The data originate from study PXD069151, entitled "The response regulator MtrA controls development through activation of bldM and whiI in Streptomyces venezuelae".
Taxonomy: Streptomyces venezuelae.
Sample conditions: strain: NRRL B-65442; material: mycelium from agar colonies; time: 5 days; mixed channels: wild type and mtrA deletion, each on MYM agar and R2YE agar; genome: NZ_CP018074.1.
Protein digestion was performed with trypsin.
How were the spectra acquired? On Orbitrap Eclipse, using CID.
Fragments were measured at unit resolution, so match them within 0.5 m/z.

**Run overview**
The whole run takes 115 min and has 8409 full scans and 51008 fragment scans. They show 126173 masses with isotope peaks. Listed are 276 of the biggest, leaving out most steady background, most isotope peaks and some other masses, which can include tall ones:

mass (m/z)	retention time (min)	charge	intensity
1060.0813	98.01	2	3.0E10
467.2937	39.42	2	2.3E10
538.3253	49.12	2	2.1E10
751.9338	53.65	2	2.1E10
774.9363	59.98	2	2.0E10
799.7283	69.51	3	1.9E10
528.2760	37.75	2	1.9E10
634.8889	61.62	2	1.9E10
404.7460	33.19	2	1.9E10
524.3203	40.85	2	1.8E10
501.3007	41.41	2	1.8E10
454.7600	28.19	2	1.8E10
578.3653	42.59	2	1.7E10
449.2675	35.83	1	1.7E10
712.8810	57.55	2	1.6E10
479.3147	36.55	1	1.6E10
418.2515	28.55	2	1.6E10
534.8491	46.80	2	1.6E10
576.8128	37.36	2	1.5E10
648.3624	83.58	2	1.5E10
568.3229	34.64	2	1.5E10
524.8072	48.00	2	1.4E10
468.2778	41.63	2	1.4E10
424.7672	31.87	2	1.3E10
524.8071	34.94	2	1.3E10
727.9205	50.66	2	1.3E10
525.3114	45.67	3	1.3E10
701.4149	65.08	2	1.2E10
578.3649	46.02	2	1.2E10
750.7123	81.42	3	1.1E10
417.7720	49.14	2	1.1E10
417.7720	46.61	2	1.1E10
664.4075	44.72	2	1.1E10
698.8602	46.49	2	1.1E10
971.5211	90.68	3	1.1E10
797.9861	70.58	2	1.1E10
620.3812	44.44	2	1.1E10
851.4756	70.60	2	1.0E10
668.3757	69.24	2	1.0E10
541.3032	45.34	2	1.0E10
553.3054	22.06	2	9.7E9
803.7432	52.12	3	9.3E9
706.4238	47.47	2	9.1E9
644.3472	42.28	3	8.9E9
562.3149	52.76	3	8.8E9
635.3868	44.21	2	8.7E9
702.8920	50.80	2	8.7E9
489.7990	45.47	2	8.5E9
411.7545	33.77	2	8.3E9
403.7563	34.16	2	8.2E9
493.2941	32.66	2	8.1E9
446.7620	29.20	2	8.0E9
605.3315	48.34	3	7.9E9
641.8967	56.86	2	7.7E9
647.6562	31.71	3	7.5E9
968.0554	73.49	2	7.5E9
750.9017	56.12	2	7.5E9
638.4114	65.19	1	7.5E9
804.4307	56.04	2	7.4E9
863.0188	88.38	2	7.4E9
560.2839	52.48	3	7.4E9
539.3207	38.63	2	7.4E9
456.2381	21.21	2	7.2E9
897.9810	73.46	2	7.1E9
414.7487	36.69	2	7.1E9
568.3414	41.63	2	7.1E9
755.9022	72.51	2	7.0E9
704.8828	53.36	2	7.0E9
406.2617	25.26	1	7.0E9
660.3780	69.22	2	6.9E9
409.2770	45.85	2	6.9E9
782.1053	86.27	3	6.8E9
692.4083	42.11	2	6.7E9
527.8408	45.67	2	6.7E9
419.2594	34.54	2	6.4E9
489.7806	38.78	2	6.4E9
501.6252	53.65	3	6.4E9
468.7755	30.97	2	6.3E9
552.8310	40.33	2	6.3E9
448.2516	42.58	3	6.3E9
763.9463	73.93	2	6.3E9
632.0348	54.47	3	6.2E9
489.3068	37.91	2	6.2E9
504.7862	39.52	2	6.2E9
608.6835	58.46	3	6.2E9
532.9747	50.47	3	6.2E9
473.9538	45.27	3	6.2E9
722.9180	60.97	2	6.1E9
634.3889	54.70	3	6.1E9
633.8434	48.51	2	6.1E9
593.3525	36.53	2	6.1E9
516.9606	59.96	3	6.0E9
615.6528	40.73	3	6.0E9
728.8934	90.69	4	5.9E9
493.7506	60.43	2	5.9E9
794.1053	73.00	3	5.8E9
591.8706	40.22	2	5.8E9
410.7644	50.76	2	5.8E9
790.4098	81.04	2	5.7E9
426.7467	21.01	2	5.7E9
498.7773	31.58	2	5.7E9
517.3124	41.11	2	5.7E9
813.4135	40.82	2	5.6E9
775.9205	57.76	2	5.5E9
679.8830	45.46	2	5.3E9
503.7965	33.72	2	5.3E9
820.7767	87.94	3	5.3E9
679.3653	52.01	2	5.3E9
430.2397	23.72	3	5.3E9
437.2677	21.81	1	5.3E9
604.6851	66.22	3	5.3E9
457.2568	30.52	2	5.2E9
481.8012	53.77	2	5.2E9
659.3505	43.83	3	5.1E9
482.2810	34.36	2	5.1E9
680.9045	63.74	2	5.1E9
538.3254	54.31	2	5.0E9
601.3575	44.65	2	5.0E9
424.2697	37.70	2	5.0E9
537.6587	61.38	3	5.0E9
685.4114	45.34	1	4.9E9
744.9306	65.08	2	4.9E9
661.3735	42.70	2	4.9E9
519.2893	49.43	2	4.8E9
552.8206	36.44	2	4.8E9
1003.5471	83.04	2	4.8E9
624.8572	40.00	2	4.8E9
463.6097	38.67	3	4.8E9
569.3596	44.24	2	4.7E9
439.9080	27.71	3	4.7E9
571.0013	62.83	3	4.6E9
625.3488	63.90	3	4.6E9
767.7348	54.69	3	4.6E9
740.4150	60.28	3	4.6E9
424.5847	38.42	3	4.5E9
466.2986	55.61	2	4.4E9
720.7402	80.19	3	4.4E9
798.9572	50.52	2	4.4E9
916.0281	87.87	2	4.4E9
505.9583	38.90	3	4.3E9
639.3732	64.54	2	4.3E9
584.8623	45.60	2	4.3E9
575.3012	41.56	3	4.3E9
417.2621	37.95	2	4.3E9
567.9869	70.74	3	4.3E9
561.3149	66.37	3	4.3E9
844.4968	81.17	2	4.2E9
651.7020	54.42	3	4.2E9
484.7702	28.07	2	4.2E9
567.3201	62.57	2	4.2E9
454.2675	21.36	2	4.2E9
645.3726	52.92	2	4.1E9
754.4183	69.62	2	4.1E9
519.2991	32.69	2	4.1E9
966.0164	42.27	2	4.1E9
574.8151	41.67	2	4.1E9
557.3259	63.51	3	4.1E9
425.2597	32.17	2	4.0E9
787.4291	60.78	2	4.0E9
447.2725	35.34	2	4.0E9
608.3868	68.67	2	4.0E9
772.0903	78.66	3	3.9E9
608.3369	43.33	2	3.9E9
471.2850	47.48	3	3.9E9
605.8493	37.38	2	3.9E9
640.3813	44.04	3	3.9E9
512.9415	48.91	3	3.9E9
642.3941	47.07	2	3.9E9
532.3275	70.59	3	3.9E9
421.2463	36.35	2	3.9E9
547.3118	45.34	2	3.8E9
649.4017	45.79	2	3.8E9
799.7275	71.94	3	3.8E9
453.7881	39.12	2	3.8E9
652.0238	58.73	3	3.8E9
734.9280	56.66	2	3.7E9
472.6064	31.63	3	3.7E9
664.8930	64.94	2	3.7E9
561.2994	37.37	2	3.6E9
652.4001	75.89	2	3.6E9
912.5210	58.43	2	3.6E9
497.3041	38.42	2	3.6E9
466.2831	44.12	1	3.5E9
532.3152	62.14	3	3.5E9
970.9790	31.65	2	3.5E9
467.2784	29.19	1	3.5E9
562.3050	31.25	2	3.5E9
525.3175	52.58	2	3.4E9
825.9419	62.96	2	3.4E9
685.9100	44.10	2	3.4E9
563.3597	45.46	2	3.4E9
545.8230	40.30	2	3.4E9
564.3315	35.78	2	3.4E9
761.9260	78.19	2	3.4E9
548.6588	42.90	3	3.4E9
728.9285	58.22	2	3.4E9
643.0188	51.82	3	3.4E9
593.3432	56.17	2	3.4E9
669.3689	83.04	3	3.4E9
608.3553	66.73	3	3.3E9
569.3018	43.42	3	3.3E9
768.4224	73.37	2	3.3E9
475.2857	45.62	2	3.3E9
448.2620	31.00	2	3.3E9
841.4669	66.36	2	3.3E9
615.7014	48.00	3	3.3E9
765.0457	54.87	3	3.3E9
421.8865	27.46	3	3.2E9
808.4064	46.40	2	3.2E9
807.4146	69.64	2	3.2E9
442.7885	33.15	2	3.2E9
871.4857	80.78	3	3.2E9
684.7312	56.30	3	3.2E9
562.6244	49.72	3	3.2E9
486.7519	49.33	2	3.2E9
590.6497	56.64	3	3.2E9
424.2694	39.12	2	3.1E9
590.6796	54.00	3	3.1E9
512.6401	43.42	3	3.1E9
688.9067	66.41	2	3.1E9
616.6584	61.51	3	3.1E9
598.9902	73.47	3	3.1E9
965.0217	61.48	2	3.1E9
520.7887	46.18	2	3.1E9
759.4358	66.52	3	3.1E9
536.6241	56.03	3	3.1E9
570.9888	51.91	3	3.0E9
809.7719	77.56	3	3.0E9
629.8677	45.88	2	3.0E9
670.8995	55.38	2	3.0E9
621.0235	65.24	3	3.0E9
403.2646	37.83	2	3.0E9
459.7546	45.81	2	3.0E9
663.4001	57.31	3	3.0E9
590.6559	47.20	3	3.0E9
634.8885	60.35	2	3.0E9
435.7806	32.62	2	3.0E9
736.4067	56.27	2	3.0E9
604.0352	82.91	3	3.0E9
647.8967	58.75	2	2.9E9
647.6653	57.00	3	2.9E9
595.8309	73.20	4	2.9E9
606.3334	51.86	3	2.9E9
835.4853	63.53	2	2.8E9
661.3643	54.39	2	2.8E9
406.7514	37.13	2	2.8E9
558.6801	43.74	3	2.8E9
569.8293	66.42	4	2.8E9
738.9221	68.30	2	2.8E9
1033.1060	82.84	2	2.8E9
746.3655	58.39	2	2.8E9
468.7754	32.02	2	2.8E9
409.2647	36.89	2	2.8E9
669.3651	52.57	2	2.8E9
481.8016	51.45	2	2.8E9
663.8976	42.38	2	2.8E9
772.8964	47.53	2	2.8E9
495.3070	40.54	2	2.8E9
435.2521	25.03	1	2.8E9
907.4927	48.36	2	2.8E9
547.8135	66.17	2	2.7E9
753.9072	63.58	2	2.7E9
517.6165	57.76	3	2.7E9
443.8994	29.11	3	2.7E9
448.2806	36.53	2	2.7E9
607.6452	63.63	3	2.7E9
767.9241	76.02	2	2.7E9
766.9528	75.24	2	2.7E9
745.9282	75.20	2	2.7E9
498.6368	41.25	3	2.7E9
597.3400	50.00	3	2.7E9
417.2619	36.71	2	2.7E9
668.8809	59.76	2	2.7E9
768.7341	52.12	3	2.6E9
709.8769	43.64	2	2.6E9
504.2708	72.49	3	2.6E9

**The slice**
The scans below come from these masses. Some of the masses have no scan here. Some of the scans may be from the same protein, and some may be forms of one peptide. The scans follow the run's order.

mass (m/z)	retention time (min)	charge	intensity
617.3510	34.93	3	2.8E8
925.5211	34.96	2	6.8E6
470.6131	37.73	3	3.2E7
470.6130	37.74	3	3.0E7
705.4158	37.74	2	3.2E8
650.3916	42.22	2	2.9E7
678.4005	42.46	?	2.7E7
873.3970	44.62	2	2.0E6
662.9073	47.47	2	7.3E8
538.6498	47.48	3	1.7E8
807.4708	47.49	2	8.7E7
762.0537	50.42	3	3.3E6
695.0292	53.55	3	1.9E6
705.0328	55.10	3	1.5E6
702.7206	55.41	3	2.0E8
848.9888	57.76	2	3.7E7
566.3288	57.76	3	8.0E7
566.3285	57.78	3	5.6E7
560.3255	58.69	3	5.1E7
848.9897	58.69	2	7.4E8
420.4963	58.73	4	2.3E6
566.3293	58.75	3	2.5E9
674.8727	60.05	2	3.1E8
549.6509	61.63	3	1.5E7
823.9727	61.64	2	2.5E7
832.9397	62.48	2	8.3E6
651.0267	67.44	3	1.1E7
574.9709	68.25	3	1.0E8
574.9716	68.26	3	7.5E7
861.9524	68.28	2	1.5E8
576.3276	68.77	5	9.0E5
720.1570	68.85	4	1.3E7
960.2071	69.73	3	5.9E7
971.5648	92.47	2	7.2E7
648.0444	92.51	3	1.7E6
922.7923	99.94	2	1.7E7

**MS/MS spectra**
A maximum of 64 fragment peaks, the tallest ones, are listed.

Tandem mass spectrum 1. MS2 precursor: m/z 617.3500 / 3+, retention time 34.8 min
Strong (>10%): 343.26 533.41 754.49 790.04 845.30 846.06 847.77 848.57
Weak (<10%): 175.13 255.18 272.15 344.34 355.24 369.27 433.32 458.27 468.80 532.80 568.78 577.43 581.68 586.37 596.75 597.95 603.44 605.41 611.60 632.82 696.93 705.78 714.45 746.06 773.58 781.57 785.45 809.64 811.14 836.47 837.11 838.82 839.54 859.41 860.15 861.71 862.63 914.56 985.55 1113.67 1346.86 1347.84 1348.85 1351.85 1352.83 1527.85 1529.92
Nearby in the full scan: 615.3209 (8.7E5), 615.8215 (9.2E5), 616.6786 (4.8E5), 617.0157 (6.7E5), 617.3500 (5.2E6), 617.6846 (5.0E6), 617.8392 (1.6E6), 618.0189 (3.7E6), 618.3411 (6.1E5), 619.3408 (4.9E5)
Peak labels:
y2 +PR	272.15
y3 +A	343.26
y5 +QD	586.37
y6 +Q	714.45
y7 +A	785.45
y8 +E	914.56
y9 +A	985.55
y10 +Q	1113.67
b1²⁺ +(tmtpro)-K(tmtpro)	369.27
b2²⁺ +Q	433.32
b3²⁺ +A	468.80
b4²⁺ +E	533.41
b5²⁺ +A	568.78
b6²⁺ +Q	632.82
b7²⁺ +Q	696.93
b8²⁺ +D	754.49
b9²⁺ +A	790.04
b10²⁺ +P	838.82
y2-NH3	255.18
b2-H2O	847.77
precursor-H2O³⁺	611.60
Peptide call: (tmtpro)-K(tmtpro)QAEAQQDAPR
Assignment confidence: 99%
Source protein: 5-hydroxyisourate hydrolase (uraH, A0A5P2CX35)

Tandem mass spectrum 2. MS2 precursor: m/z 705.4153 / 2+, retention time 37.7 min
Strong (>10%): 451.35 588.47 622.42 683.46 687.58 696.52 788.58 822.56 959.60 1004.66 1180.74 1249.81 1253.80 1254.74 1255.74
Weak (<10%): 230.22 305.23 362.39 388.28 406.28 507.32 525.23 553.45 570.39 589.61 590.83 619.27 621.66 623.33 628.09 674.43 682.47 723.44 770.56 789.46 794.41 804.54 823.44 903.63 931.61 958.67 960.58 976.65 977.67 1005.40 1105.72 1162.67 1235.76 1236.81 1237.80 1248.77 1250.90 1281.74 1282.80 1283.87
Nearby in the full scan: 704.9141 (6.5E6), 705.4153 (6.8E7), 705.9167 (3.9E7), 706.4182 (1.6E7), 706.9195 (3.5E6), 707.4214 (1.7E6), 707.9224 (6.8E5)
Peak labels:
y1 +K(tmtpro)	451.35
y2 +H	588.47
y3 +V	687.58
y4 +T	788.58
y5 +D	903.63
y6 +T	1004.66
b1 +(tmtpro)-T	406.28
b2 +T	507.32
b3 +D	622.42
b4 +T	723.44
b5 +V	822.56
b6 +H	959.60
y4-H2O	770.56
b5-H2O	804.54
a6	931.61
precursor-H2O²⁺	696.52
y2 isotope	589.61
b3 isotope	623.33
y4 isotope	789.46
b5 isotope	823.44
b6 isotope	960.58
Peptide call: (tmtpro)-TTDTVHK(tmtpro)
Assignment confidence: 99%
Source protein: Arginine biosynthesis bifunctional protein ArgJ (argJ, A0A5P2B233)

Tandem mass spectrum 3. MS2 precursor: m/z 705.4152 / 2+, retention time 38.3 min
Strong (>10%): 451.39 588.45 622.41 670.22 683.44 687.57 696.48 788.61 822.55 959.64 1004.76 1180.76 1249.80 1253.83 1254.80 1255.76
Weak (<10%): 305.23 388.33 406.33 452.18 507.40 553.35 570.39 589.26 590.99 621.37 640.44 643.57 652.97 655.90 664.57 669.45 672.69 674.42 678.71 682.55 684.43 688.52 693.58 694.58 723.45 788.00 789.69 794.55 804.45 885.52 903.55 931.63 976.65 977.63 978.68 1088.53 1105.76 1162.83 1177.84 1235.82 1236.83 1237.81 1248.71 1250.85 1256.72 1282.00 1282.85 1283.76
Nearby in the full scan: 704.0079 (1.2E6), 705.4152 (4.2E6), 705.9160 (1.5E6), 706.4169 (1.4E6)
The same precursor as scan 2. Shared peaks include that scan's b5, b6, y1, y2, y3, y4, y5 and y6.
Peak labels:
y1 +K(tmtpro)	451.39
y2 +H	588.45
y3 +V	687.57
y4 +T	788.61
y5 +D	903.55
y6 +T	1004.76
b1 +(tmtpro)-T	406.33
b2 +T	507.40
b3 +D	622.41
b4 +T	723.45
b5 +V	822.55
b6 +H	959.64
y2-H2O	570.39
y3-H2O	669.45
b5-H2O	804.45
a5	794.55
a6	931.63
precursor-H2O²⁺	696.48
y2 isotope	589.26
y3 isotope	688.52
y4 isotope	789.69
Peptide call: (tmtpro)-TTDTVHK(tmtpro)
Assignment confidence: 99%
Source protein: Arginine biosynthesis bifunctional protein ArgJ (argJ, A0A5P2B233)

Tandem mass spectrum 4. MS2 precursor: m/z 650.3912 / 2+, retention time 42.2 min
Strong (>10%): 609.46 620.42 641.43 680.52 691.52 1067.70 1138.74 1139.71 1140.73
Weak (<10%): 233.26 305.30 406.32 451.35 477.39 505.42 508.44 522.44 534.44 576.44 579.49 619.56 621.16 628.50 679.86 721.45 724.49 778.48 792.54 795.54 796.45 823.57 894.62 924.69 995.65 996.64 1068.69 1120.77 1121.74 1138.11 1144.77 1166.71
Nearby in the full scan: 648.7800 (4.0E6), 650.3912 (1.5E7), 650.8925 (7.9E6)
Peak labels:
y1 +K(tmtpro)	451.35
y2 +A	522.44
y3 +S	609.46
y4 +A	680.52
y5 +D	795.54
y6 +V	894.62
b1 +(tmtpro)-T	406.32
b3 +VD	620.42
b4 +A	691.52
a2	477.39
precursor-H2O²⁺	641.43
y5 isotope	796.45
Peptide call: (tmtpro)-TVDASAK(tmtpro)
Assignment confidence: 99%
Source protein: L,D-TPase catalytic domain-containing protein (DEJ46_11860, A0A5P2AQ49)

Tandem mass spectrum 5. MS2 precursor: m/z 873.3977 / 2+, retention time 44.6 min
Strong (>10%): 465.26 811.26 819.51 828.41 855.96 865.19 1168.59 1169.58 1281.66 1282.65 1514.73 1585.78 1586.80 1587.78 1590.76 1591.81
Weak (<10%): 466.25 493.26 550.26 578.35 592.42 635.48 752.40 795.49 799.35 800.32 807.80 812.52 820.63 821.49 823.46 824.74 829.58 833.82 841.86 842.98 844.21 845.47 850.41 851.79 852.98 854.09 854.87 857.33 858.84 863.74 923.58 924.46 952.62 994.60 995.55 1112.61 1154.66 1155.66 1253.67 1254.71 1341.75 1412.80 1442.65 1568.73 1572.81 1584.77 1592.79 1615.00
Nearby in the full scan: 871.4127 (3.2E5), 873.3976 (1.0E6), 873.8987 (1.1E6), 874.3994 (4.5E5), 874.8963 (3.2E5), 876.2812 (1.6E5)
Peak labels:
y4	493.26
y5 +V	592.42
y6 +C(cam)	752.40
y7 +A	823.46
y10 +GC(cam)Q	1168.59
y11 +I	1281.66
b1 +(tmtpro)-C(cam)	465.26
b2 +I	578.35
b3 +G	635.48
b4 +C(cam)	795.49
b5 +Q	923.58
b6 +A	994.60
b7 +C(cam)	1154.66
b8 +V	1253.67
b1 isotope	466.25
b5 isotope	924.46
b6 isotope	995.55
Peptide call: (tmtpro)-C(cam)IGC(cam)QAC(cam)VSAC(cam)R
Assignment confidence: 99%
Source protein: 4Fe-4S ferredoxin (DEJ46_23455, A0A5P2AUH8)

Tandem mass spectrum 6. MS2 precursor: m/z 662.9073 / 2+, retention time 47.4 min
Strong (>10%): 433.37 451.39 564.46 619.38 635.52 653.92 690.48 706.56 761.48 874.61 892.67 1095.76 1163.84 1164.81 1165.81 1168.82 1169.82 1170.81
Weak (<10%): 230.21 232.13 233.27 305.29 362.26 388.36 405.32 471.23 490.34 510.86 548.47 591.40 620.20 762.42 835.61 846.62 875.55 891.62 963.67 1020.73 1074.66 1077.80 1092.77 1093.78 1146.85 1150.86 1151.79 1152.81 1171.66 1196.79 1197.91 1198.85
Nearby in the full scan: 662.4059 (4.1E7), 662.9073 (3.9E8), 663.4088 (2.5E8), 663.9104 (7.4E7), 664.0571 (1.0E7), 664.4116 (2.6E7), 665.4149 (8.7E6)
Peak labels:
y1 +K(tmtpro)	451.39
y2 +I	564.46
y3 +A	635.52
y4 +A	706.56
y5 +E	835.61
y6 +G	892.67
y7 +A	963.67
b1 +(tmtpro)-G	362.26
b2 +A	433.37
b3 +G	490.34
b4 +E	619.38
b5 +A	690.48
b6 +A	761.48
b7 +I	874.61
a2	405.32
a7	846.62
precursor-H2O²⁺	653.92
b4 isotope	620.20
b6 isotope	762.42
Peptide call: (tmtpro)-GAGEAAIK(tmtpro)
Assignment confidence: 99%
Source protein: 1-acyl-sn-glycerol-3-phosphate acyltransferase (DEJ49_09190, A0A5P2CYB8)

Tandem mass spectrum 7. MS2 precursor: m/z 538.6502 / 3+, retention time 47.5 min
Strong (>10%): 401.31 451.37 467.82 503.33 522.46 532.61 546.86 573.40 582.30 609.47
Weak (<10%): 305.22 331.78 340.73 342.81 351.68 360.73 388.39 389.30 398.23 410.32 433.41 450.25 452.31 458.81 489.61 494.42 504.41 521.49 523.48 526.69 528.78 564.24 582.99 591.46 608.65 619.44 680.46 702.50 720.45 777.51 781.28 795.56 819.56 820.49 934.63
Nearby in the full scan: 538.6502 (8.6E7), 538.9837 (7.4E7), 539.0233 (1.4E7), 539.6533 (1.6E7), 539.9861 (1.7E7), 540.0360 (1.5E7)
Compared with scan 4, this peptide measures about 314.16 Da heavier. Shared peaks include scan 4's y1, y2, y3, y4 and y5. Shifted by that mass: scan 4's b1 to 720.45 (b4 here), b3 to 934.63 (b6 here).
Peak labels:
y1 +K(tmtpro)	451.37
y2 +A	522.46
y3 +S	609.47
y4 +A	680.46
y5 +D	795.56
b3 +(tmtpro)-QVS	619.44
b4 +T	720.45
b5 +V	819.56
b5²⁺	410.32
b6 +D	934.63
b6²⁺	467.82
b7²⁺ +A	503.33
b8²⁺ +S	546.86
b9²⁺ +A	582.30
y5-H2O	777.51
y5-H2O²⁺	389.30
b4-H2O	702.50
b5-H2O²⁺	401.31
b6-H2O²⁺	458.81
b7-H2O²⁺	494.42
b9-H2O²⁺	573.40
y1 isotope	452.31
y2 isotope	523.48
b5 isotope	820.49
Peptide call: (tmtpro)-QVSTVDASAK(tmtpro)
Assignment confidence: 99%
Source protein: L,D-TPase catalytic domain-containing protein (DEJ46_11860, A0A5P2AQ49)

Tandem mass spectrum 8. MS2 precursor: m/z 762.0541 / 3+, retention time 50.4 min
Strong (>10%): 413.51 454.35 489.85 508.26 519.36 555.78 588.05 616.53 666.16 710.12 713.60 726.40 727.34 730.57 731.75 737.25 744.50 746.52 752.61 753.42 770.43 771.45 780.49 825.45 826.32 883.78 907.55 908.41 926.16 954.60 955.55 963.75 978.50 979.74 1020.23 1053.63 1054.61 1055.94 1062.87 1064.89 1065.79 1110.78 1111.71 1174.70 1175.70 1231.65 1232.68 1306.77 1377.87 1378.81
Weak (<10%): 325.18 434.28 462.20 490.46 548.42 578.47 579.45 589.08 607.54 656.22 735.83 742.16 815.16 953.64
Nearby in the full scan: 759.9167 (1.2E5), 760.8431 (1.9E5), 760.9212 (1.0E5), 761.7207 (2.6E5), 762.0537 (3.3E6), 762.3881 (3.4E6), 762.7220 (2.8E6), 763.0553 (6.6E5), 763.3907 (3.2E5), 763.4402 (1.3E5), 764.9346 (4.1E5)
Peak labels:
y4	519.36
y7 +GGH	770.43
y8 +H	907.55
y8²⁺	454.35
y9 +A	978.50
y9²⁺	489.85
y11 +PV	1174.70
y11²⁺	588.05
y12 +G	1231.65
y12²⁺	616.53
y13²⁺ +V	666.16
y14²⁺ +E	730.57
y17²⁺ +YEV	926.16
b1 +(tmtpro)-E	434.28
b3 +YE	726.40
b4 +V	825.45
b5 +E	954.60
b6 +V	1053.63
b7 +G	1110.78
b9 +PV	1306.77
b10 +A	1377.87
b13²⁺ +HGG	815.16
b14²⁺ +H	883.78
b15²⁺ +C(cam)	963.75
b16²⁺ +I	1020.23
b17²⁺ +A	1055.94
y7-NH3	753.42
b3 isotope	727.34
y7 isotope	771.45
y8 isotope	908.41
b5 isotope	955.55
b6 isotope	1054.61
b7 isotope	1111.71
y12 isotope	1232.68
Peptide call: (tmtpro)-EYEVEVGPVAHGGHC(cam)IAR
Assignment confidence: 99%
Source protein: RNA methyltransferase (DEJ46_09660, A0A5P2AM26)

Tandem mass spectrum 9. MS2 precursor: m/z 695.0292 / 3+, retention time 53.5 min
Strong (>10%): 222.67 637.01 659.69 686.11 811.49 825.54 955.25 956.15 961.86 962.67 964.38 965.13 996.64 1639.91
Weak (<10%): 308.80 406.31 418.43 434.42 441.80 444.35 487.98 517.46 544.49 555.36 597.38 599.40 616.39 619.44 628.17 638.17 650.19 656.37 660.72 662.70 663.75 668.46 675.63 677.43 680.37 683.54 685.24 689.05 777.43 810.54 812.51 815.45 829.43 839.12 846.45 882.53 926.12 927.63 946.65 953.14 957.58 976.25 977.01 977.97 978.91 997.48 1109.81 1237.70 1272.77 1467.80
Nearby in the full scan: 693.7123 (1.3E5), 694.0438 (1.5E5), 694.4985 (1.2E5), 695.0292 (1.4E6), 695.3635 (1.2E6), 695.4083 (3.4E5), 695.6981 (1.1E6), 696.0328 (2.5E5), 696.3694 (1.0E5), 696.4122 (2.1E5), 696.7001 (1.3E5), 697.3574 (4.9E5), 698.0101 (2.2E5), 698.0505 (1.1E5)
Peak labels:
y3 +LRR	444.35
y3²⁺	222.67
y5 +GD	616.39
y5²⁺	308.80
y7 +TE	846.45
y8²⁺ +Q	487.98
y9²⁺ +L	544.49
y11 +AN	1272.77
y11²⁺	637.01
y14²⁺ +YVD	825.54
b1 +(tmtpro)-E	434.42
b2 +Y	597.38
b4 +VD	811.49
b5 +A	882.53
b6 +N	996.64
b7 +L	1109.81
b7²⁺	555.36
b8 +Q	1237.70
b8²⁺	619.44
b10 +TE	1467.80
b12 +GD	1639.91
b14²⁺ +LR	955.25
y5-NH3	599.40
y8-NH3	957.58
a3	668.46
b4 isotope	812.51
b6 isotope	997.48
Peptide call: (tmtpro)-EYVDANLQTEGDLRR
Assignment confidence: 99%
Source protein: Small ribosomal subunit protein uS13 (rpsM, A0A5P2A5Y0)

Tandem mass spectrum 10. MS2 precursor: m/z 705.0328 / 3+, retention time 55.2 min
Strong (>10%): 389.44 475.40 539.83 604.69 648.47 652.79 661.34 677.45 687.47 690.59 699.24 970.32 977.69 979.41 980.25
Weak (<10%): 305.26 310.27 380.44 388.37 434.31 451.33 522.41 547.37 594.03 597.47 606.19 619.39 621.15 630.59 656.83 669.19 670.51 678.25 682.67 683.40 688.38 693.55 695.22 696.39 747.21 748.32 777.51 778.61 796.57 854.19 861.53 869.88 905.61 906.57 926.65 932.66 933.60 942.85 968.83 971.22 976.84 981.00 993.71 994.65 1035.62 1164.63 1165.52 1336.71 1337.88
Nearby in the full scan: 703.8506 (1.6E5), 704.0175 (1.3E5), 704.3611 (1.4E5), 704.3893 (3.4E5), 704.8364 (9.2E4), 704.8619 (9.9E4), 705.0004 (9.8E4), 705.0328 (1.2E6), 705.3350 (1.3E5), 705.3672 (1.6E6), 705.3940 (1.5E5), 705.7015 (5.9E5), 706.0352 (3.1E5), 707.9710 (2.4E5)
Peak labels:
y4	522.41
y9²⁺	539.83
y10²⁺ +E	604.69
b3 +(tmtpro)-SVQ	619.39
b4 +A	690.59
b6 +SE	906.57
b7 +E	1035.62
b8 +E	1164.63
b12²⁺	796.57
b14²⁺ +FL	926.65
b15²⁺ +S	970.32
y6²⁺ or b5²⁺	389.44
y8²⁺ or y12³⁺	475.40
precursor-H2O³⁺	699.24
b8 isotope	1165.52
Peptide call: (tmtpro)-SVQASEEEGDRVFLSR
Assignment confidence: 99%
Source protein: Helix-turn-helix transcriptional regulator (DEJ46_05550, A0A5P2AKS5)

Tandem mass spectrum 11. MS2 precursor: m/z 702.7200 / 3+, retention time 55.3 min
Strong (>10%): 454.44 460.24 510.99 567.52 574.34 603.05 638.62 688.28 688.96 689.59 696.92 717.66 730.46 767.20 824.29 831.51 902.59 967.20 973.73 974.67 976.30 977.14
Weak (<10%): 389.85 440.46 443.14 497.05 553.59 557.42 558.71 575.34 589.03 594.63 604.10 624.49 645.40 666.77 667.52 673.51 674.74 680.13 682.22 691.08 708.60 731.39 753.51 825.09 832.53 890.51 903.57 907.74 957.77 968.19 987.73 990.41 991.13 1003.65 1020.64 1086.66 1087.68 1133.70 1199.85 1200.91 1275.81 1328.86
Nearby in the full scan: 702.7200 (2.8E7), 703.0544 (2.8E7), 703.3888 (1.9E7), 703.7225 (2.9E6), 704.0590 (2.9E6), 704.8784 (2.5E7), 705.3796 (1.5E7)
Peak labels:
y4	460.24
y5 +N	574.34
y6 +V	673.51
y7 +G	730.46
y8 +T	831.51
y9 +A	902.59
y10 +A	973.73
y11 +L	1086.66
y12 +I	1199.85
y13 +E	1328.86
b4²⁺	389.85
b5²⁺ +E	454.44
b6 +I	1020.64
b6²⁺	510.99
b7 +L	1133.70
b7²⁺	567.52
b8²⁺ +A	603.05
b9 +A	1275.81
b9²⁺	638.62
b10²⁺ +T	688.96
b11²⁺ +G	717.66
b12²⁺ +V	767.20
b13²⁺ +N	824.29
y5-NH3	557.42
b5-NH3	890.51
b6-NH3	1003.65
precursor-H2O³⁺	696.92
y5 isotope	575.34
y7 isotope	731.39
y8 isotope	832.53
y9 isotope	903.57
y10 isotope	974.67
y11 isotope	1087.68
y12 isotope	1200.91
Peptide call: (tmtpro)-TRSEEILAATGVNPSTR
Assignment confidence: 99%
Source protein: Small ribosomal subunit protein uS13 (rpsM, A0A5P2A5Y0)

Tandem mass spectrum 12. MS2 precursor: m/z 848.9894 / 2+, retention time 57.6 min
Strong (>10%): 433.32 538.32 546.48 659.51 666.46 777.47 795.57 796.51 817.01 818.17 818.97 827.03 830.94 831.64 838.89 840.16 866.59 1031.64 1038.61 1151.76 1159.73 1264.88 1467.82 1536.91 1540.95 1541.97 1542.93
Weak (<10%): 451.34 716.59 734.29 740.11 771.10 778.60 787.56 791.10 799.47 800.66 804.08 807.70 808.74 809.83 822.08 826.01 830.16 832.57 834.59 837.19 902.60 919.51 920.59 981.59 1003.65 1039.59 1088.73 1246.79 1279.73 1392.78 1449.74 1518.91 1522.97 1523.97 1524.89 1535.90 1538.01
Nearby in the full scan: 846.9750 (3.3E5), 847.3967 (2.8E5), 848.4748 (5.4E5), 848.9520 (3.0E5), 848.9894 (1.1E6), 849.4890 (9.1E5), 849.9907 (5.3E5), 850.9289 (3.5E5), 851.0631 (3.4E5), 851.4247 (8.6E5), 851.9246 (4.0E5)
Peak labels:
y1 +K(tmtpro)	451.34
y2 +S	538.32
y4 +GA	666.46
y5 +E	795.57
y6 +A	866.59
y7 +D	981.59
y8 +G	1038.61
y9 +I	1151.76
y10 +L	1264.88
b1 +(tmtpro)-Q	433.32
b2 +L	546.48
b3 +I	659.51
b4 +G	716.59
b5 +D	831.64
b6 +A	902.60
b7 +E	1031.64
b8 +G	1088.73
b9 +A	1159.73
b10 +S	1246.79
y5-H2O	777.47
a7	1003.65
precursor-H2O²⁺	840.16
b5 isotope	832.57
y8 isotope	1039.59
Peptide call: (tmtpro)-QLIGDAEGASK(tmtpro)
Assignment confidence: 99%
Source protein: Arginine biosynthesis bifunctional protein ArgJ (argJ, A0A5P2B233)

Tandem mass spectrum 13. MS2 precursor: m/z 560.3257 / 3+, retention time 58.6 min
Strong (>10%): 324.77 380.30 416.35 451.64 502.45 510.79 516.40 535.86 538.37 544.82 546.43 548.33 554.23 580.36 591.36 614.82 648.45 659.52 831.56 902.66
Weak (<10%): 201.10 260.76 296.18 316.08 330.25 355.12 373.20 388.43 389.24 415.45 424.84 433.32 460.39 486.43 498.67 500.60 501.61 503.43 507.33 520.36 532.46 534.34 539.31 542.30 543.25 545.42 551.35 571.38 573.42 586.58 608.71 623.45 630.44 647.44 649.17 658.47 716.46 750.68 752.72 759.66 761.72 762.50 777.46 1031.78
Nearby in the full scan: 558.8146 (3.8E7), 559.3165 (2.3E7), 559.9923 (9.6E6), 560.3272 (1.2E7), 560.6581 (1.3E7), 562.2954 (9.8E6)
Against scan 12, this peptide measures about 18.01 Da lighter. Shared peaks include scan 12's b1, b2, b3, b4, b5 and b6. Shifted by that mass: scan 12's y2 to 520.36, y4 to 648.45, y5 to 777.46.
Peak labels:
y2 +S(-h2o)K(tmtpro)	520.36
y2²⁺	260.76
y3 +A	591.36
y4 +G	648.45
y4²⁺	324.77
y5 +E	777.46
y5²⁺	389.24
y6²⁺ +A	424.84
y8²⁺ +GD	510.79
b1 +(tmtpro)-Q	433.32
b2 +L	546.43
b3 +I	659.52
b3²⁺	330.25
b4 +G	716.46
b5 +D	831.56
b6 +A	902.66
b6²⁺	451.64
b7²⁺ +E	516.40
b8²⁺ +G	544.82
b9²⁺ +A	580.36
y3-H2O	573.42
y4-H2O	630.44
y5-H2O²⁺	380.30
b7-H2O²⁺	507.33
b8-H2O²⁺	535.86
b9-H2O²⁺	571.38
b10²⁺ or y10-H2O²⁺	614.82
Peptide call: (tmtpro)-QLIGDAEGAS(-h2o)K(tmtpro)
Assignment confidence: 90%
Source protein: Arginine biosynthesis bifunctional protein ArgJ (argJ, A0A5P2B233)

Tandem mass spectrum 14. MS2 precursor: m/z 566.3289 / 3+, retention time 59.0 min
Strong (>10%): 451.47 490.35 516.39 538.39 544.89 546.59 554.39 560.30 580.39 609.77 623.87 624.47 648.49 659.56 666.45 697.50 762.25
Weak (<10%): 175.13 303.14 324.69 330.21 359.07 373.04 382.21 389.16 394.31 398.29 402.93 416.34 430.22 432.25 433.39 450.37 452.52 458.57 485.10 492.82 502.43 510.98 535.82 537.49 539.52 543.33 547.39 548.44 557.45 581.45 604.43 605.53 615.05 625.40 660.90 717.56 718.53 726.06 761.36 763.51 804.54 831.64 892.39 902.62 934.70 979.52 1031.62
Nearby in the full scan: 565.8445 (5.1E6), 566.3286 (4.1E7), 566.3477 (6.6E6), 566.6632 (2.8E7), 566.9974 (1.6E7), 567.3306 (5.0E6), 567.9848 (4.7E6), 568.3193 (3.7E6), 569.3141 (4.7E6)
The same neutral mass as scan 12, at another charge. Recurring here: scan 12's b2, b3, b5, b6, b7, y1, y2 and y4.
Peak labels:
y1 +K(tmtpro)	451.47
y2 +S	538.39
y3 +A	609.77
y4 +G	666.45
b2 +(tmtpro)-QL	546.59
b3 +I	659.56
b5 +GD	831.64
b6 +A	902.62
b7 +E	1031.62
b7²⁺	516.39
b8²⁺ +G	544.89
b9²⁺ +A	580.39
b10²⁺ +S	623.87
y4-H2O	648.49
b10-H2O²⁺	615.05
y1 isotope	452.52
y2 isotope	539.52
b2 isotope	547.39
Peptide call: (tmtpro)-QLIGDAEGASK(tmtpro)
Assignment confidence: 99%
Source protein: Arginine biosynthesis bifunctional protein ArgJ (argJ, A0A5P2B233)

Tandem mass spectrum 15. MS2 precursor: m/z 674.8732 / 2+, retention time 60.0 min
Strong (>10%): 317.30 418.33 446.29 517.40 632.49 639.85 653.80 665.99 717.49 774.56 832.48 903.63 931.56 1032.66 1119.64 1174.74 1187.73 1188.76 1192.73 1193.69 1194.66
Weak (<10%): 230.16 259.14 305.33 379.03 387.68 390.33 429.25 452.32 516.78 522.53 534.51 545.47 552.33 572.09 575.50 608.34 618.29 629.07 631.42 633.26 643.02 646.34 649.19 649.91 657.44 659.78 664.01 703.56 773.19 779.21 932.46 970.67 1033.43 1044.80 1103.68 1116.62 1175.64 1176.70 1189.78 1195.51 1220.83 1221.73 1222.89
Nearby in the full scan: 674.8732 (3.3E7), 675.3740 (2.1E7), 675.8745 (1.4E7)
Peak labels:
y3 +AAR	317.30
y4 +E	446.29
y5 +E	575.50
y6 +A	646.34
y7 +A	717.49
y8 +D	832.48
y9 +V	931.56
b1 +(tmtpro)-L	418.33
b2 +V	517.40
b3 +D	632.49
b4 +A	703.56
b5 +A	774.56
b6 +E	903.63
b7 +E	1032.66
b8 +A	1103.68
b9 +A	1174.74
a1	390.33
precursor-H2O²⁺	665.99
y9 isotope	932.46
b9 isotope	1175.64
Peptide call: (tmtpro)-LVDAAEEAAR
Assignment confidence: 99%
Source protein: Helix-turn-helix transcriptional regulator (DEJ46_05550, A0A5P2AKS5)

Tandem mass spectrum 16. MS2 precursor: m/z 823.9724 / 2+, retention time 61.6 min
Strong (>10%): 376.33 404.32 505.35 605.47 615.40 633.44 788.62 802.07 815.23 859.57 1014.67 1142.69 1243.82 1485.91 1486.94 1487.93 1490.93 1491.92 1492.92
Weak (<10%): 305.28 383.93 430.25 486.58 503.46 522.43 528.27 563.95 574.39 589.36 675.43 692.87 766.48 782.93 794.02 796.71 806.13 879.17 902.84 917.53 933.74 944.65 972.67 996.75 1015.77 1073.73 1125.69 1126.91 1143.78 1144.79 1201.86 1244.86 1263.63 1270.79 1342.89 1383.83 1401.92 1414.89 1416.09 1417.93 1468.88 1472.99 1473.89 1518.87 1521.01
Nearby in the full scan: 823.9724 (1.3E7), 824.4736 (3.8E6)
Peak labels:
y5	503.46
y6 +A	574.39
y7 +T	675.43
y8 +L	788.62
y9 +E	917.53
y10 +P	1014.67
y11 +Q	1142.69
y12 +T	1243.82
b1 +(tmtpro)-V	404.32
b2 +T	505.35
b3 +Q	633.44
b5 +PE	859.57
b6 +L	972.67
b7 +T	1073.73
b8 +A	1144.79
b9 +G	1201.86
b11 +SL	1401.92
b12 +A	1472.99
y10-H2O	996.75
y11-NH3	1125.69
b3-H2O	615.40
b10-H2O	1270.79
b11-H2O	1383.83
a1	376.33
a3	605.47
a6	944.65
precursor-H2O²⁺	815.23
y10 isotope	1015.77
y11 isotope	1143.78
y12 isotope	1244.86
b12 isotope	1473.89
Peptide call: (tmtpro)-VTQPELTAGSLAR
Assignment confidence: 99%
Source protein: YoaR-like putative peptidoglycan binding domain-containing protein (DEJ46_35450, A0A5P2B1G0)

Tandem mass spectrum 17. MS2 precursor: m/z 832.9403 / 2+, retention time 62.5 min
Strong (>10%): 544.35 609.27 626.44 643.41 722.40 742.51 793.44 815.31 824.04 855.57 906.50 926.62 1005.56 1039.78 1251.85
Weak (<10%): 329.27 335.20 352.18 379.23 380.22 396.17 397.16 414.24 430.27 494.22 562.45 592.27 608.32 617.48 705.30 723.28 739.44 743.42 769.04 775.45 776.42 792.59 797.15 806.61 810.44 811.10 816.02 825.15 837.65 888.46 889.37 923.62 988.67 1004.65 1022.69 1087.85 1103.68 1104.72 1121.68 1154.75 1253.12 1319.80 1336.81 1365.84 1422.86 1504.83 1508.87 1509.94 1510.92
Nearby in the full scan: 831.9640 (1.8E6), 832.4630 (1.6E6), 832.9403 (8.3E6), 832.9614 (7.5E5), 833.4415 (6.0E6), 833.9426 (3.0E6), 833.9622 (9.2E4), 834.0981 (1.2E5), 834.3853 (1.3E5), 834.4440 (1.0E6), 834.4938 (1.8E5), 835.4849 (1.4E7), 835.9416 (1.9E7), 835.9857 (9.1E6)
Peak labels:
y3 +GPR	329.27
y4 +T	430.27
y5 +N	544.35
y6 +V	643.41
y7 +V	742.51
y8 +L	855.57
y9 +A	926.62
y10 +L	1039.78
y11 +D	1154.75
y12 +P	1251.85
y13 +N	1365.84
y14 +G	1422.86
b4	414.24
b7 +PDL	739.44
b8 +A	810.44
b9 +L	923.62
b11 +VV	1121.68
b13 +NT	1336.81
b4-H2O	396.17
b4-NH3	397.16
b6-H2O	608.32
b6-NH3	609.27
b7-NH3	722.40
b8-H2O	792.59
b8-NH3	793.44
b9-NH3	906.50
b10-NH3	1005.56
b11-H2O	1103.68
b11-NH3	1104.72
b13-NH3	1319.80
b10 or y10-NH3	1022.69
precursor-H2O²⁺	824.04
b7-NH3 isotope	723.28
y7 isotope	743.42
Peptide call: QNGNPDLALVVNTGPR
Assignment confidence: 99%
Source protein: Arginine biosynthesis bifunctional protein ArgJ (argJ, A0A5P2B233)

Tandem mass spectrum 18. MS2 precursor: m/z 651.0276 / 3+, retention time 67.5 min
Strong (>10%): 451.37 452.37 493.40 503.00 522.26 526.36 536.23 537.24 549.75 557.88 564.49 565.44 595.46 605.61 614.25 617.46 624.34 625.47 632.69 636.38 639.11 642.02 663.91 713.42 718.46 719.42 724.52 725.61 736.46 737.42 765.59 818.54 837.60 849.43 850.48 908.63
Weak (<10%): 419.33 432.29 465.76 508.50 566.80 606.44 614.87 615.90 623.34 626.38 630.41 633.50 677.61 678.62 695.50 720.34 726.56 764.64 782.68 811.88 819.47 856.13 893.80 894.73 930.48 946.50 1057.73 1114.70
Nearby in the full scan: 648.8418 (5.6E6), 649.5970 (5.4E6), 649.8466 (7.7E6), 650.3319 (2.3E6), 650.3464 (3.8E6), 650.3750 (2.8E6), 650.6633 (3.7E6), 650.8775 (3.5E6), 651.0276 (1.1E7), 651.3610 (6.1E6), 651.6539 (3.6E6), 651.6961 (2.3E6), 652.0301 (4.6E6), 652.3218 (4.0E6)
Peak labels:
y5	526.36
y6 +V	625.47
y7 +V	724.52
y8 +L	837.60
y8²⁺	419.33
y9 +A	908.63
y12²⁺ +PDL	617.46
b4	718.46
b6 +PD	930.48
b8 +LA	1114.70
b8²⁺	557.88
b9²⁺ +L	614.25
b10²⁺ +V	663.91
b11²⁺ +V	713.42
b9-H2O²⁺	605.61
y6 isotope	626.38
y7 isotope	725.61
Peptide call: (tmtpro)-QNGNPDLALVVNT(-h2o)GPR
Assignment confidence: 35%
Source protein: Arginine biosynthesis bifunctional protein ArgJ (argJ, A0A5P2B233), if the peptide is right

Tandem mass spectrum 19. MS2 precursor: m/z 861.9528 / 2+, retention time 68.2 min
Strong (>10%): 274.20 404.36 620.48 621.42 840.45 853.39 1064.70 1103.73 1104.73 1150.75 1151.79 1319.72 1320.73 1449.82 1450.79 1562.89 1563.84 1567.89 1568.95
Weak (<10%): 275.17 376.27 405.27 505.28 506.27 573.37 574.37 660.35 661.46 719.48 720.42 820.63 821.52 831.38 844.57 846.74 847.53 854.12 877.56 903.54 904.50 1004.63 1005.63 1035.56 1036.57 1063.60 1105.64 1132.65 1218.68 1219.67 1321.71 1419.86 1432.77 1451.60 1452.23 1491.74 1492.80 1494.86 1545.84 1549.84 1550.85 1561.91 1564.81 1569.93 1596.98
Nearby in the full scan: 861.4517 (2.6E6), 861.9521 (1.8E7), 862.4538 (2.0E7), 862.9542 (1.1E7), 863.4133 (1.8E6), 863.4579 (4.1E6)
Peak labels:
y2 +VR	274.20
y5 +PSD	573.37
y8 +GWS	903.54
y9 +T	1004.63
y10 +V	1103.73
y11 +D	1218.68
y12 +T	1319.72
b1 +(tmtpro)-V	404.36
b2 +T	505.28
b3 +D	620.48
b4 +V	719.48
b5 +T	820.63
b6 +G	877.56
b7 +W	1063.60
b8 +S	1150.75
b11 +PSD	1449.82
b8-H2O	1132.65
b11-NH3	1432.77
a1	376.27
a9	1219.67
y6 or y12²⁺	660.35
b1 isotope	405.27
b3 isotope	621.42
b4 isotope	720.42
Peptide call: (tmtpro)-VTDVTGWSPSDVR
Assignment confidence: 99%
Source protein: PucR family transcriptional regulator (DEJ51_10205, A0A5P2DHB5)

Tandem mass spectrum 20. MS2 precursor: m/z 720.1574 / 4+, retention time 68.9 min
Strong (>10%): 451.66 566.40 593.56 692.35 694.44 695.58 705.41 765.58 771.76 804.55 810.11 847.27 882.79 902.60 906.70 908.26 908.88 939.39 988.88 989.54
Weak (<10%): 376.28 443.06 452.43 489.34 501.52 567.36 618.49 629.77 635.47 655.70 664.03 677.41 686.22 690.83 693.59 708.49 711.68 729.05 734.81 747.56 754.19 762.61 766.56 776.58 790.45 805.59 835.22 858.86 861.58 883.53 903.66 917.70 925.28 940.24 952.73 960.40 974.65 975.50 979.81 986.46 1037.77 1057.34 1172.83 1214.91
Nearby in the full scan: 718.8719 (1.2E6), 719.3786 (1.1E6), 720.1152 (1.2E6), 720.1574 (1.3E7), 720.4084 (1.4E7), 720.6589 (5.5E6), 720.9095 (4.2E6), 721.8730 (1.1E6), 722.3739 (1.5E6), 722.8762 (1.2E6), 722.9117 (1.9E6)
Peak labels:
y2 +DK(tmtpro)	566.40
y3 +Q	694.44
y4 +A	765.58
y5 +H	902.60
y6²⁺ +V	501.52
y8²⁺ +AL	593.56
y15²⁺	952.73
y15³⁺	635.47
y17²⁺ +GI	1037.77
y17³⁺	692.35
y19³⁺ +AD	754.19
b1 +(tmtpro)-A	376.28
b2 +L	489.34
b3 +E	618.49
b5 +AD	804.55
b6 +G	861.58
b7 +I	974.65
b10²⁺ +PVR	664.03
b14²⁺	847.27
b15²⁺ +A	882.79
b16²⁺ +L	939.39
b17²⁺ +V	988.88
b18²⁺ +H	1057.34
b18³⁺	705.41
b19³⁺ +A	729.05
b20³⁺ +Q	771.76
b21³⁺ +D	810.11
y4-H2O	747.56
y2 isotope	567.36
y3 isotope	695.58
y4 isotope	766.56
b5 isotope	805.59
y5 isotope	903.66
b7 isotope	975.50
Peptide call: (tmtpro)-ALEADGIPVRPGPDALVHAQDK(tmtpro)
Assignment confidence: 99%
Source protein: N5-carboxyaminoimidazole ribonucleotide synthase (purK, A0A5P2C293)

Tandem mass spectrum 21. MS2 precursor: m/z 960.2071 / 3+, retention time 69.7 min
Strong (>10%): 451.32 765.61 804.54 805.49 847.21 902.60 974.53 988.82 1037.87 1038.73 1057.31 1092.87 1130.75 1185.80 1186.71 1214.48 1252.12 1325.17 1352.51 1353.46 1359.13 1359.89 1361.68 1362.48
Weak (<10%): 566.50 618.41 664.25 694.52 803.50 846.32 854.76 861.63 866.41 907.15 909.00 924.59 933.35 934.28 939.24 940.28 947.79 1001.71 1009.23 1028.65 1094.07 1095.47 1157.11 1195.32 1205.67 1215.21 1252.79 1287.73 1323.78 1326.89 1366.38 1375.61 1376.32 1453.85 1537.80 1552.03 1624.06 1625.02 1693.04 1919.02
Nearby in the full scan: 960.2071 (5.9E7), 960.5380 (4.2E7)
Peak labels:
y1 +K(tmtpro)	451.32
y2 +D	566.50
y3 +Q	694.52
y4 +A	765.61
y5 +H	902.60
y6 +V	1001.71
y8 +AL	1185.80
y12	1552.03
y13²⁺ +R	854.76
y16²⁺ +IPV	1009.23
y17²⁺ +G	1037.87
y18²⁺ +D	1095.47
y19²⁺ +A	1130.75
y20²⁺ +E	1195.32
y21²⁺ +L	1252.12
b3 +(tmtpro)-ALE	618.41
b5 +AD	804.54
b6 +G	861.63
b7 +I	974.53
b10 +PVR	1326.89
b10²⁺	664.25
b14	1693.04
b14²⁺	847.21
b16²⁺ +AL	939.24
b17²⁺ +V	988.82
b18²⁺ +H	1057.31
b19²⁺ +A	1092.87
b20²⁺ +Q	1157.11
b21²⁺ +D	1214.48
y17-H2O²⁺	1028.65
b5 isotope	805.49
y8 isotope	1186.71
Peptide call: (tmtpro)-ALEADGIPVRPGPDALVHAQDK(tmtpro) isolated at M+1
Assignment confidence: 99%
Source protein: N5-carboxyaminoimidazole ribonucleotide synthase (purK, A0A5P2C293)

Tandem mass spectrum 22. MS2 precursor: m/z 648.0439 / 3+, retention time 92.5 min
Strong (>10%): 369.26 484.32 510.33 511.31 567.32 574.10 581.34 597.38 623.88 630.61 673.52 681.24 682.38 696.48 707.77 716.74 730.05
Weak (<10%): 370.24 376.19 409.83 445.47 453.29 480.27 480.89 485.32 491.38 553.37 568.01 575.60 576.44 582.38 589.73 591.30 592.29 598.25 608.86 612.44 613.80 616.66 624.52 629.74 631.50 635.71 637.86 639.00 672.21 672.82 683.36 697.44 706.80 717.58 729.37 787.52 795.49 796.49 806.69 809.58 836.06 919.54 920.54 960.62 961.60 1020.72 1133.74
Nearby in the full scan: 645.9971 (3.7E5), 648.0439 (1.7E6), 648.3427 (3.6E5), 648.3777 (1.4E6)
Peak labels:
y3 +PPR	369.26
y4 +D	484.32
y5 +L	597.38
y6 +V	696.48
y7 +I	809.58
b5	806.69
b8 +VDL	1133.74
b8²⁺	567.32
b9²⁺ +I	623.88
b10²⁺ +V	673.52
b11²⁺ +L	730.05
b12²⁺ +D	787.52
b13²⁺ +P	836.06
y9-H2O²⁺ or b7²⁺	510.33
y3 isotope	370.24
y4 isotope	485.32
y5 isotope	598.25
y6 isotope	697.44
Peptide call: (tmtpro)-TGITEVDLIVLDPPR
Assignment confidence: 99%
Source protein: RNA methyltransferase (DEJ46_09660, A0A5P2AM26)

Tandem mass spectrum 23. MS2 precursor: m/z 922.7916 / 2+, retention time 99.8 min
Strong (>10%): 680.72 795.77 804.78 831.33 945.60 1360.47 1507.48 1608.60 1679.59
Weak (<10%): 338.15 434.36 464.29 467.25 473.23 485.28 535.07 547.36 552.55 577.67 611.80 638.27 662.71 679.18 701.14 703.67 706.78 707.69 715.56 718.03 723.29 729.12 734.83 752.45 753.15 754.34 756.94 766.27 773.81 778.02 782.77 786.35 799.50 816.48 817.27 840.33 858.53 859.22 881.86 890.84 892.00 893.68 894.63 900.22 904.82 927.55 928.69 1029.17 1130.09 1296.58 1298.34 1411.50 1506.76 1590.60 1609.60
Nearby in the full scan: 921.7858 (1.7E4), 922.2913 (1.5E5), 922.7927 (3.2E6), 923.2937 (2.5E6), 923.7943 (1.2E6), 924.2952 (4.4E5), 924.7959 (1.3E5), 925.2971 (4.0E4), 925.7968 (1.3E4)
Peak labels: no assignments
Peptide call: unassigned

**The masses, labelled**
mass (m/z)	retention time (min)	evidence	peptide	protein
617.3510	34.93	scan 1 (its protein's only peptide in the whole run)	(tmtpro)-K(tmtpro)QAEAQQDAPR	uraH (rests on one peptide)
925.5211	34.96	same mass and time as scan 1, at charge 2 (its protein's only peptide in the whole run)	(tmtpro)-K(tmtpro)QAEAQQDAPR	uraH (rests on one peptide)
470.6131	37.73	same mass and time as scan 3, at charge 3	(tmtpro)-TTDTVHK(tmtpro)	argJ
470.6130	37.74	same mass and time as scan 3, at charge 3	(tmtpro)-TTDTVHK(tmtpro)	argJ
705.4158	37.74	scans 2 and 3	(tmtpro)-TTDTVHK(tmtpro)	argJ
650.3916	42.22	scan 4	(tmtpro)-TVDASAK(tmtpro)	L,D-TPase catalytic domain-containing protein (A0A5P2AQ49)
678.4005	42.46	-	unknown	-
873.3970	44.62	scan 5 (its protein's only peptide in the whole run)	(tmtpro)-C(cam)IGC(cam)QAC(cam)VSAC(cam)R	4Fe-4S ferredoxin (A0A5P2AUH8) (rests on one peptide)
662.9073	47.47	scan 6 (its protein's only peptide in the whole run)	(tmtpro)-GAGEAAIK(tmtpro)	1-acyl-sn-glycerol-3-phosphate acyltransferase (A0A5P2CYB8) (rests on one peptide)
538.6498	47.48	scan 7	(tmtpro)-QVSTVDASAK(tmtpro)	L,D-TPase catalytic domain-containing protein (A0A5P2AQ49)
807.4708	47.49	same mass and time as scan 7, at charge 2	(tmtpro)-QVSTVDASAK(tmtpro)	L,D-TPase catalytic domain-containing protein (A0A5P2AQ49)
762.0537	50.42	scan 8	(tmtpro)-EYEVEVGPVAHGGHC(cam)IAR	RNA methyltransferase (A0A5P2AM26)
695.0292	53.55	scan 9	(tmtpro)-EYVDANLQTEGDLRR	rpsM
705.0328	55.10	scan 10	(tmtpro)-SVQASEEEGDRVFLSR	Helix-turn-helix transcriptional regulator (A0A5P2AKS5)
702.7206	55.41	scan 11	(tmtpro)-TRSEEILAATGVNPSTR	rpsM
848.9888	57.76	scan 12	(tmtpro)-QLIGDAEGASK(tmtpro)	argJ
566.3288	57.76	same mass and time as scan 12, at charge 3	(tmtpro)-QLIGDAEGASK(tmtpro)	argJ
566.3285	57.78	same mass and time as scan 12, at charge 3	(tmtpro)-QLIGDAEGASK(tmtpro)	argJ
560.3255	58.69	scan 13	(tmtpro)-QLIGDAEGAS(-h2o)K(tmtpro)	argJ
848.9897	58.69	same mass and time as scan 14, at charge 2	(tmtpro)-QLIGDAEGASK(tmtpro)	argJ
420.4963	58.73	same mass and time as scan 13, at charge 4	(tmtpro)-QLIGDAEGAS(-h2o)K(tmtpro)	argJ
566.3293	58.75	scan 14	(tmtpro)-QLIGDAEGASK(tmtpro)	argJ
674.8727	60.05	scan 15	(tmtpro)-LVDAAEEAAR	Helix-turn-helix transcriptional regulator (A0A5P2AKS5)
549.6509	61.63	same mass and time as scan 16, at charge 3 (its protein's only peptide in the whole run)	(tmtpro)-VTQPELTAGSLAR	YoaR-like putative peptidoglycan binding domain-containing protein (A0A5P2B1G0) (rests on one peptide)
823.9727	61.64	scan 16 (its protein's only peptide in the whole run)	(tmtpro)-VTQPELTAGSLAR	YoaR-like putative peptidoglycan binding domain-containing protein (A0A5P2B1G0) (rests on one peptide)
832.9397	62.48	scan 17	QNGNPDLALVVNTGPR	argJ
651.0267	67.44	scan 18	(tmtpro)-QNGNPDLALVVNT(-h2o)GPR (only a guess)	argJ, if the peptide is right
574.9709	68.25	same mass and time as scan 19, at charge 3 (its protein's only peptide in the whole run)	(tmtpro)-VTDVTGWSPSDVR	PucR family transcriptional regulator (A0A5P2DHB5) (rests on one peptide)
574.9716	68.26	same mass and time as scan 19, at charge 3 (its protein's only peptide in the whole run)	(tmtpro)-VTDVTGWSPSDVR	PucR family transcriptional regulator (A0A5P2DHB5) (rests on one peptide)
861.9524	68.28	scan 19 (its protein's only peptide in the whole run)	(tmtpro)-VTDVTGWSPSDVR	PucR family transcriptional regulator (A0A5P2DHB5) (rests on one peptide)
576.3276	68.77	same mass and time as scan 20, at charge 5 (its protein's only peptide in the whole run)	(tmtpro)-ALEADGIPVRPGPDALVHAQDK(tmtpro)	purK (rests on one peptide)
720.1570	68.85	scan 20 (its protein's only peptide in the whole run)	(tmtpro)-ALEADGIPVRPGPDALVHAQDK(tmtpro)	purK (rests on one peptide)
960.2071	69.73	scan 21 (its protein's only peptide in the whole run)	(tmtpro)-ALEADGIPVRPGPDALVHAQDK(tmtpro) isolated at M+1	purK (rests on one peptide)
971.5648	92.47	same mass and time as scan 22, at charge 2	(tmtpro)-TGITEVDLIVLDPPR	RNA methyltransferase (A0A5P2AM26)
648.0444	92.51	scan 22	(tmtpro)-TGITEVDLIVLDPPR	RNA methyltransferase (A0A5P2AM26)
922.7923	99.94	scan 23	unknown	-

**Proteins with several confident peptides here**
- Scans 2, 3, 12, 13, 14 and 17: 3 peptides of Arginine biosynthesis bifunctional protein ArgJ (argJ, A0A5P2B233). These scans cover residues 20-35, 151-157 and 258-268 of its 388 residues. Scan 18 may belong here too.
- Scans 4 and 7: 2 peptides of L,D-TPase catalytic domain-containing protein (DEJ46_11860, A0A5P2AQ49). These scans cover residues 264-273 of its 420 residues.
- Scans 8 and 22: 2 peptides of RNA methyltransferase (DEJ46_09660, A0A5P2AM26). These scans cover residues 13-30 and 357-371 of its 442 residues.
- Scans 9 and 11: 2 peptides of Small ribosomal subunit protein uS13 (rpsM, A0A5P2A5Y0). These scans cover residues 28-44 and 58-72 of its 126 residues.
- Scans 10 and 15: 2 peptides of Helix-turn-helix transcriptional regulator (DEJ46_05550, A0A5P2AKS5). These scans cover residues 488-497 and 742-757 of its 1003 residues.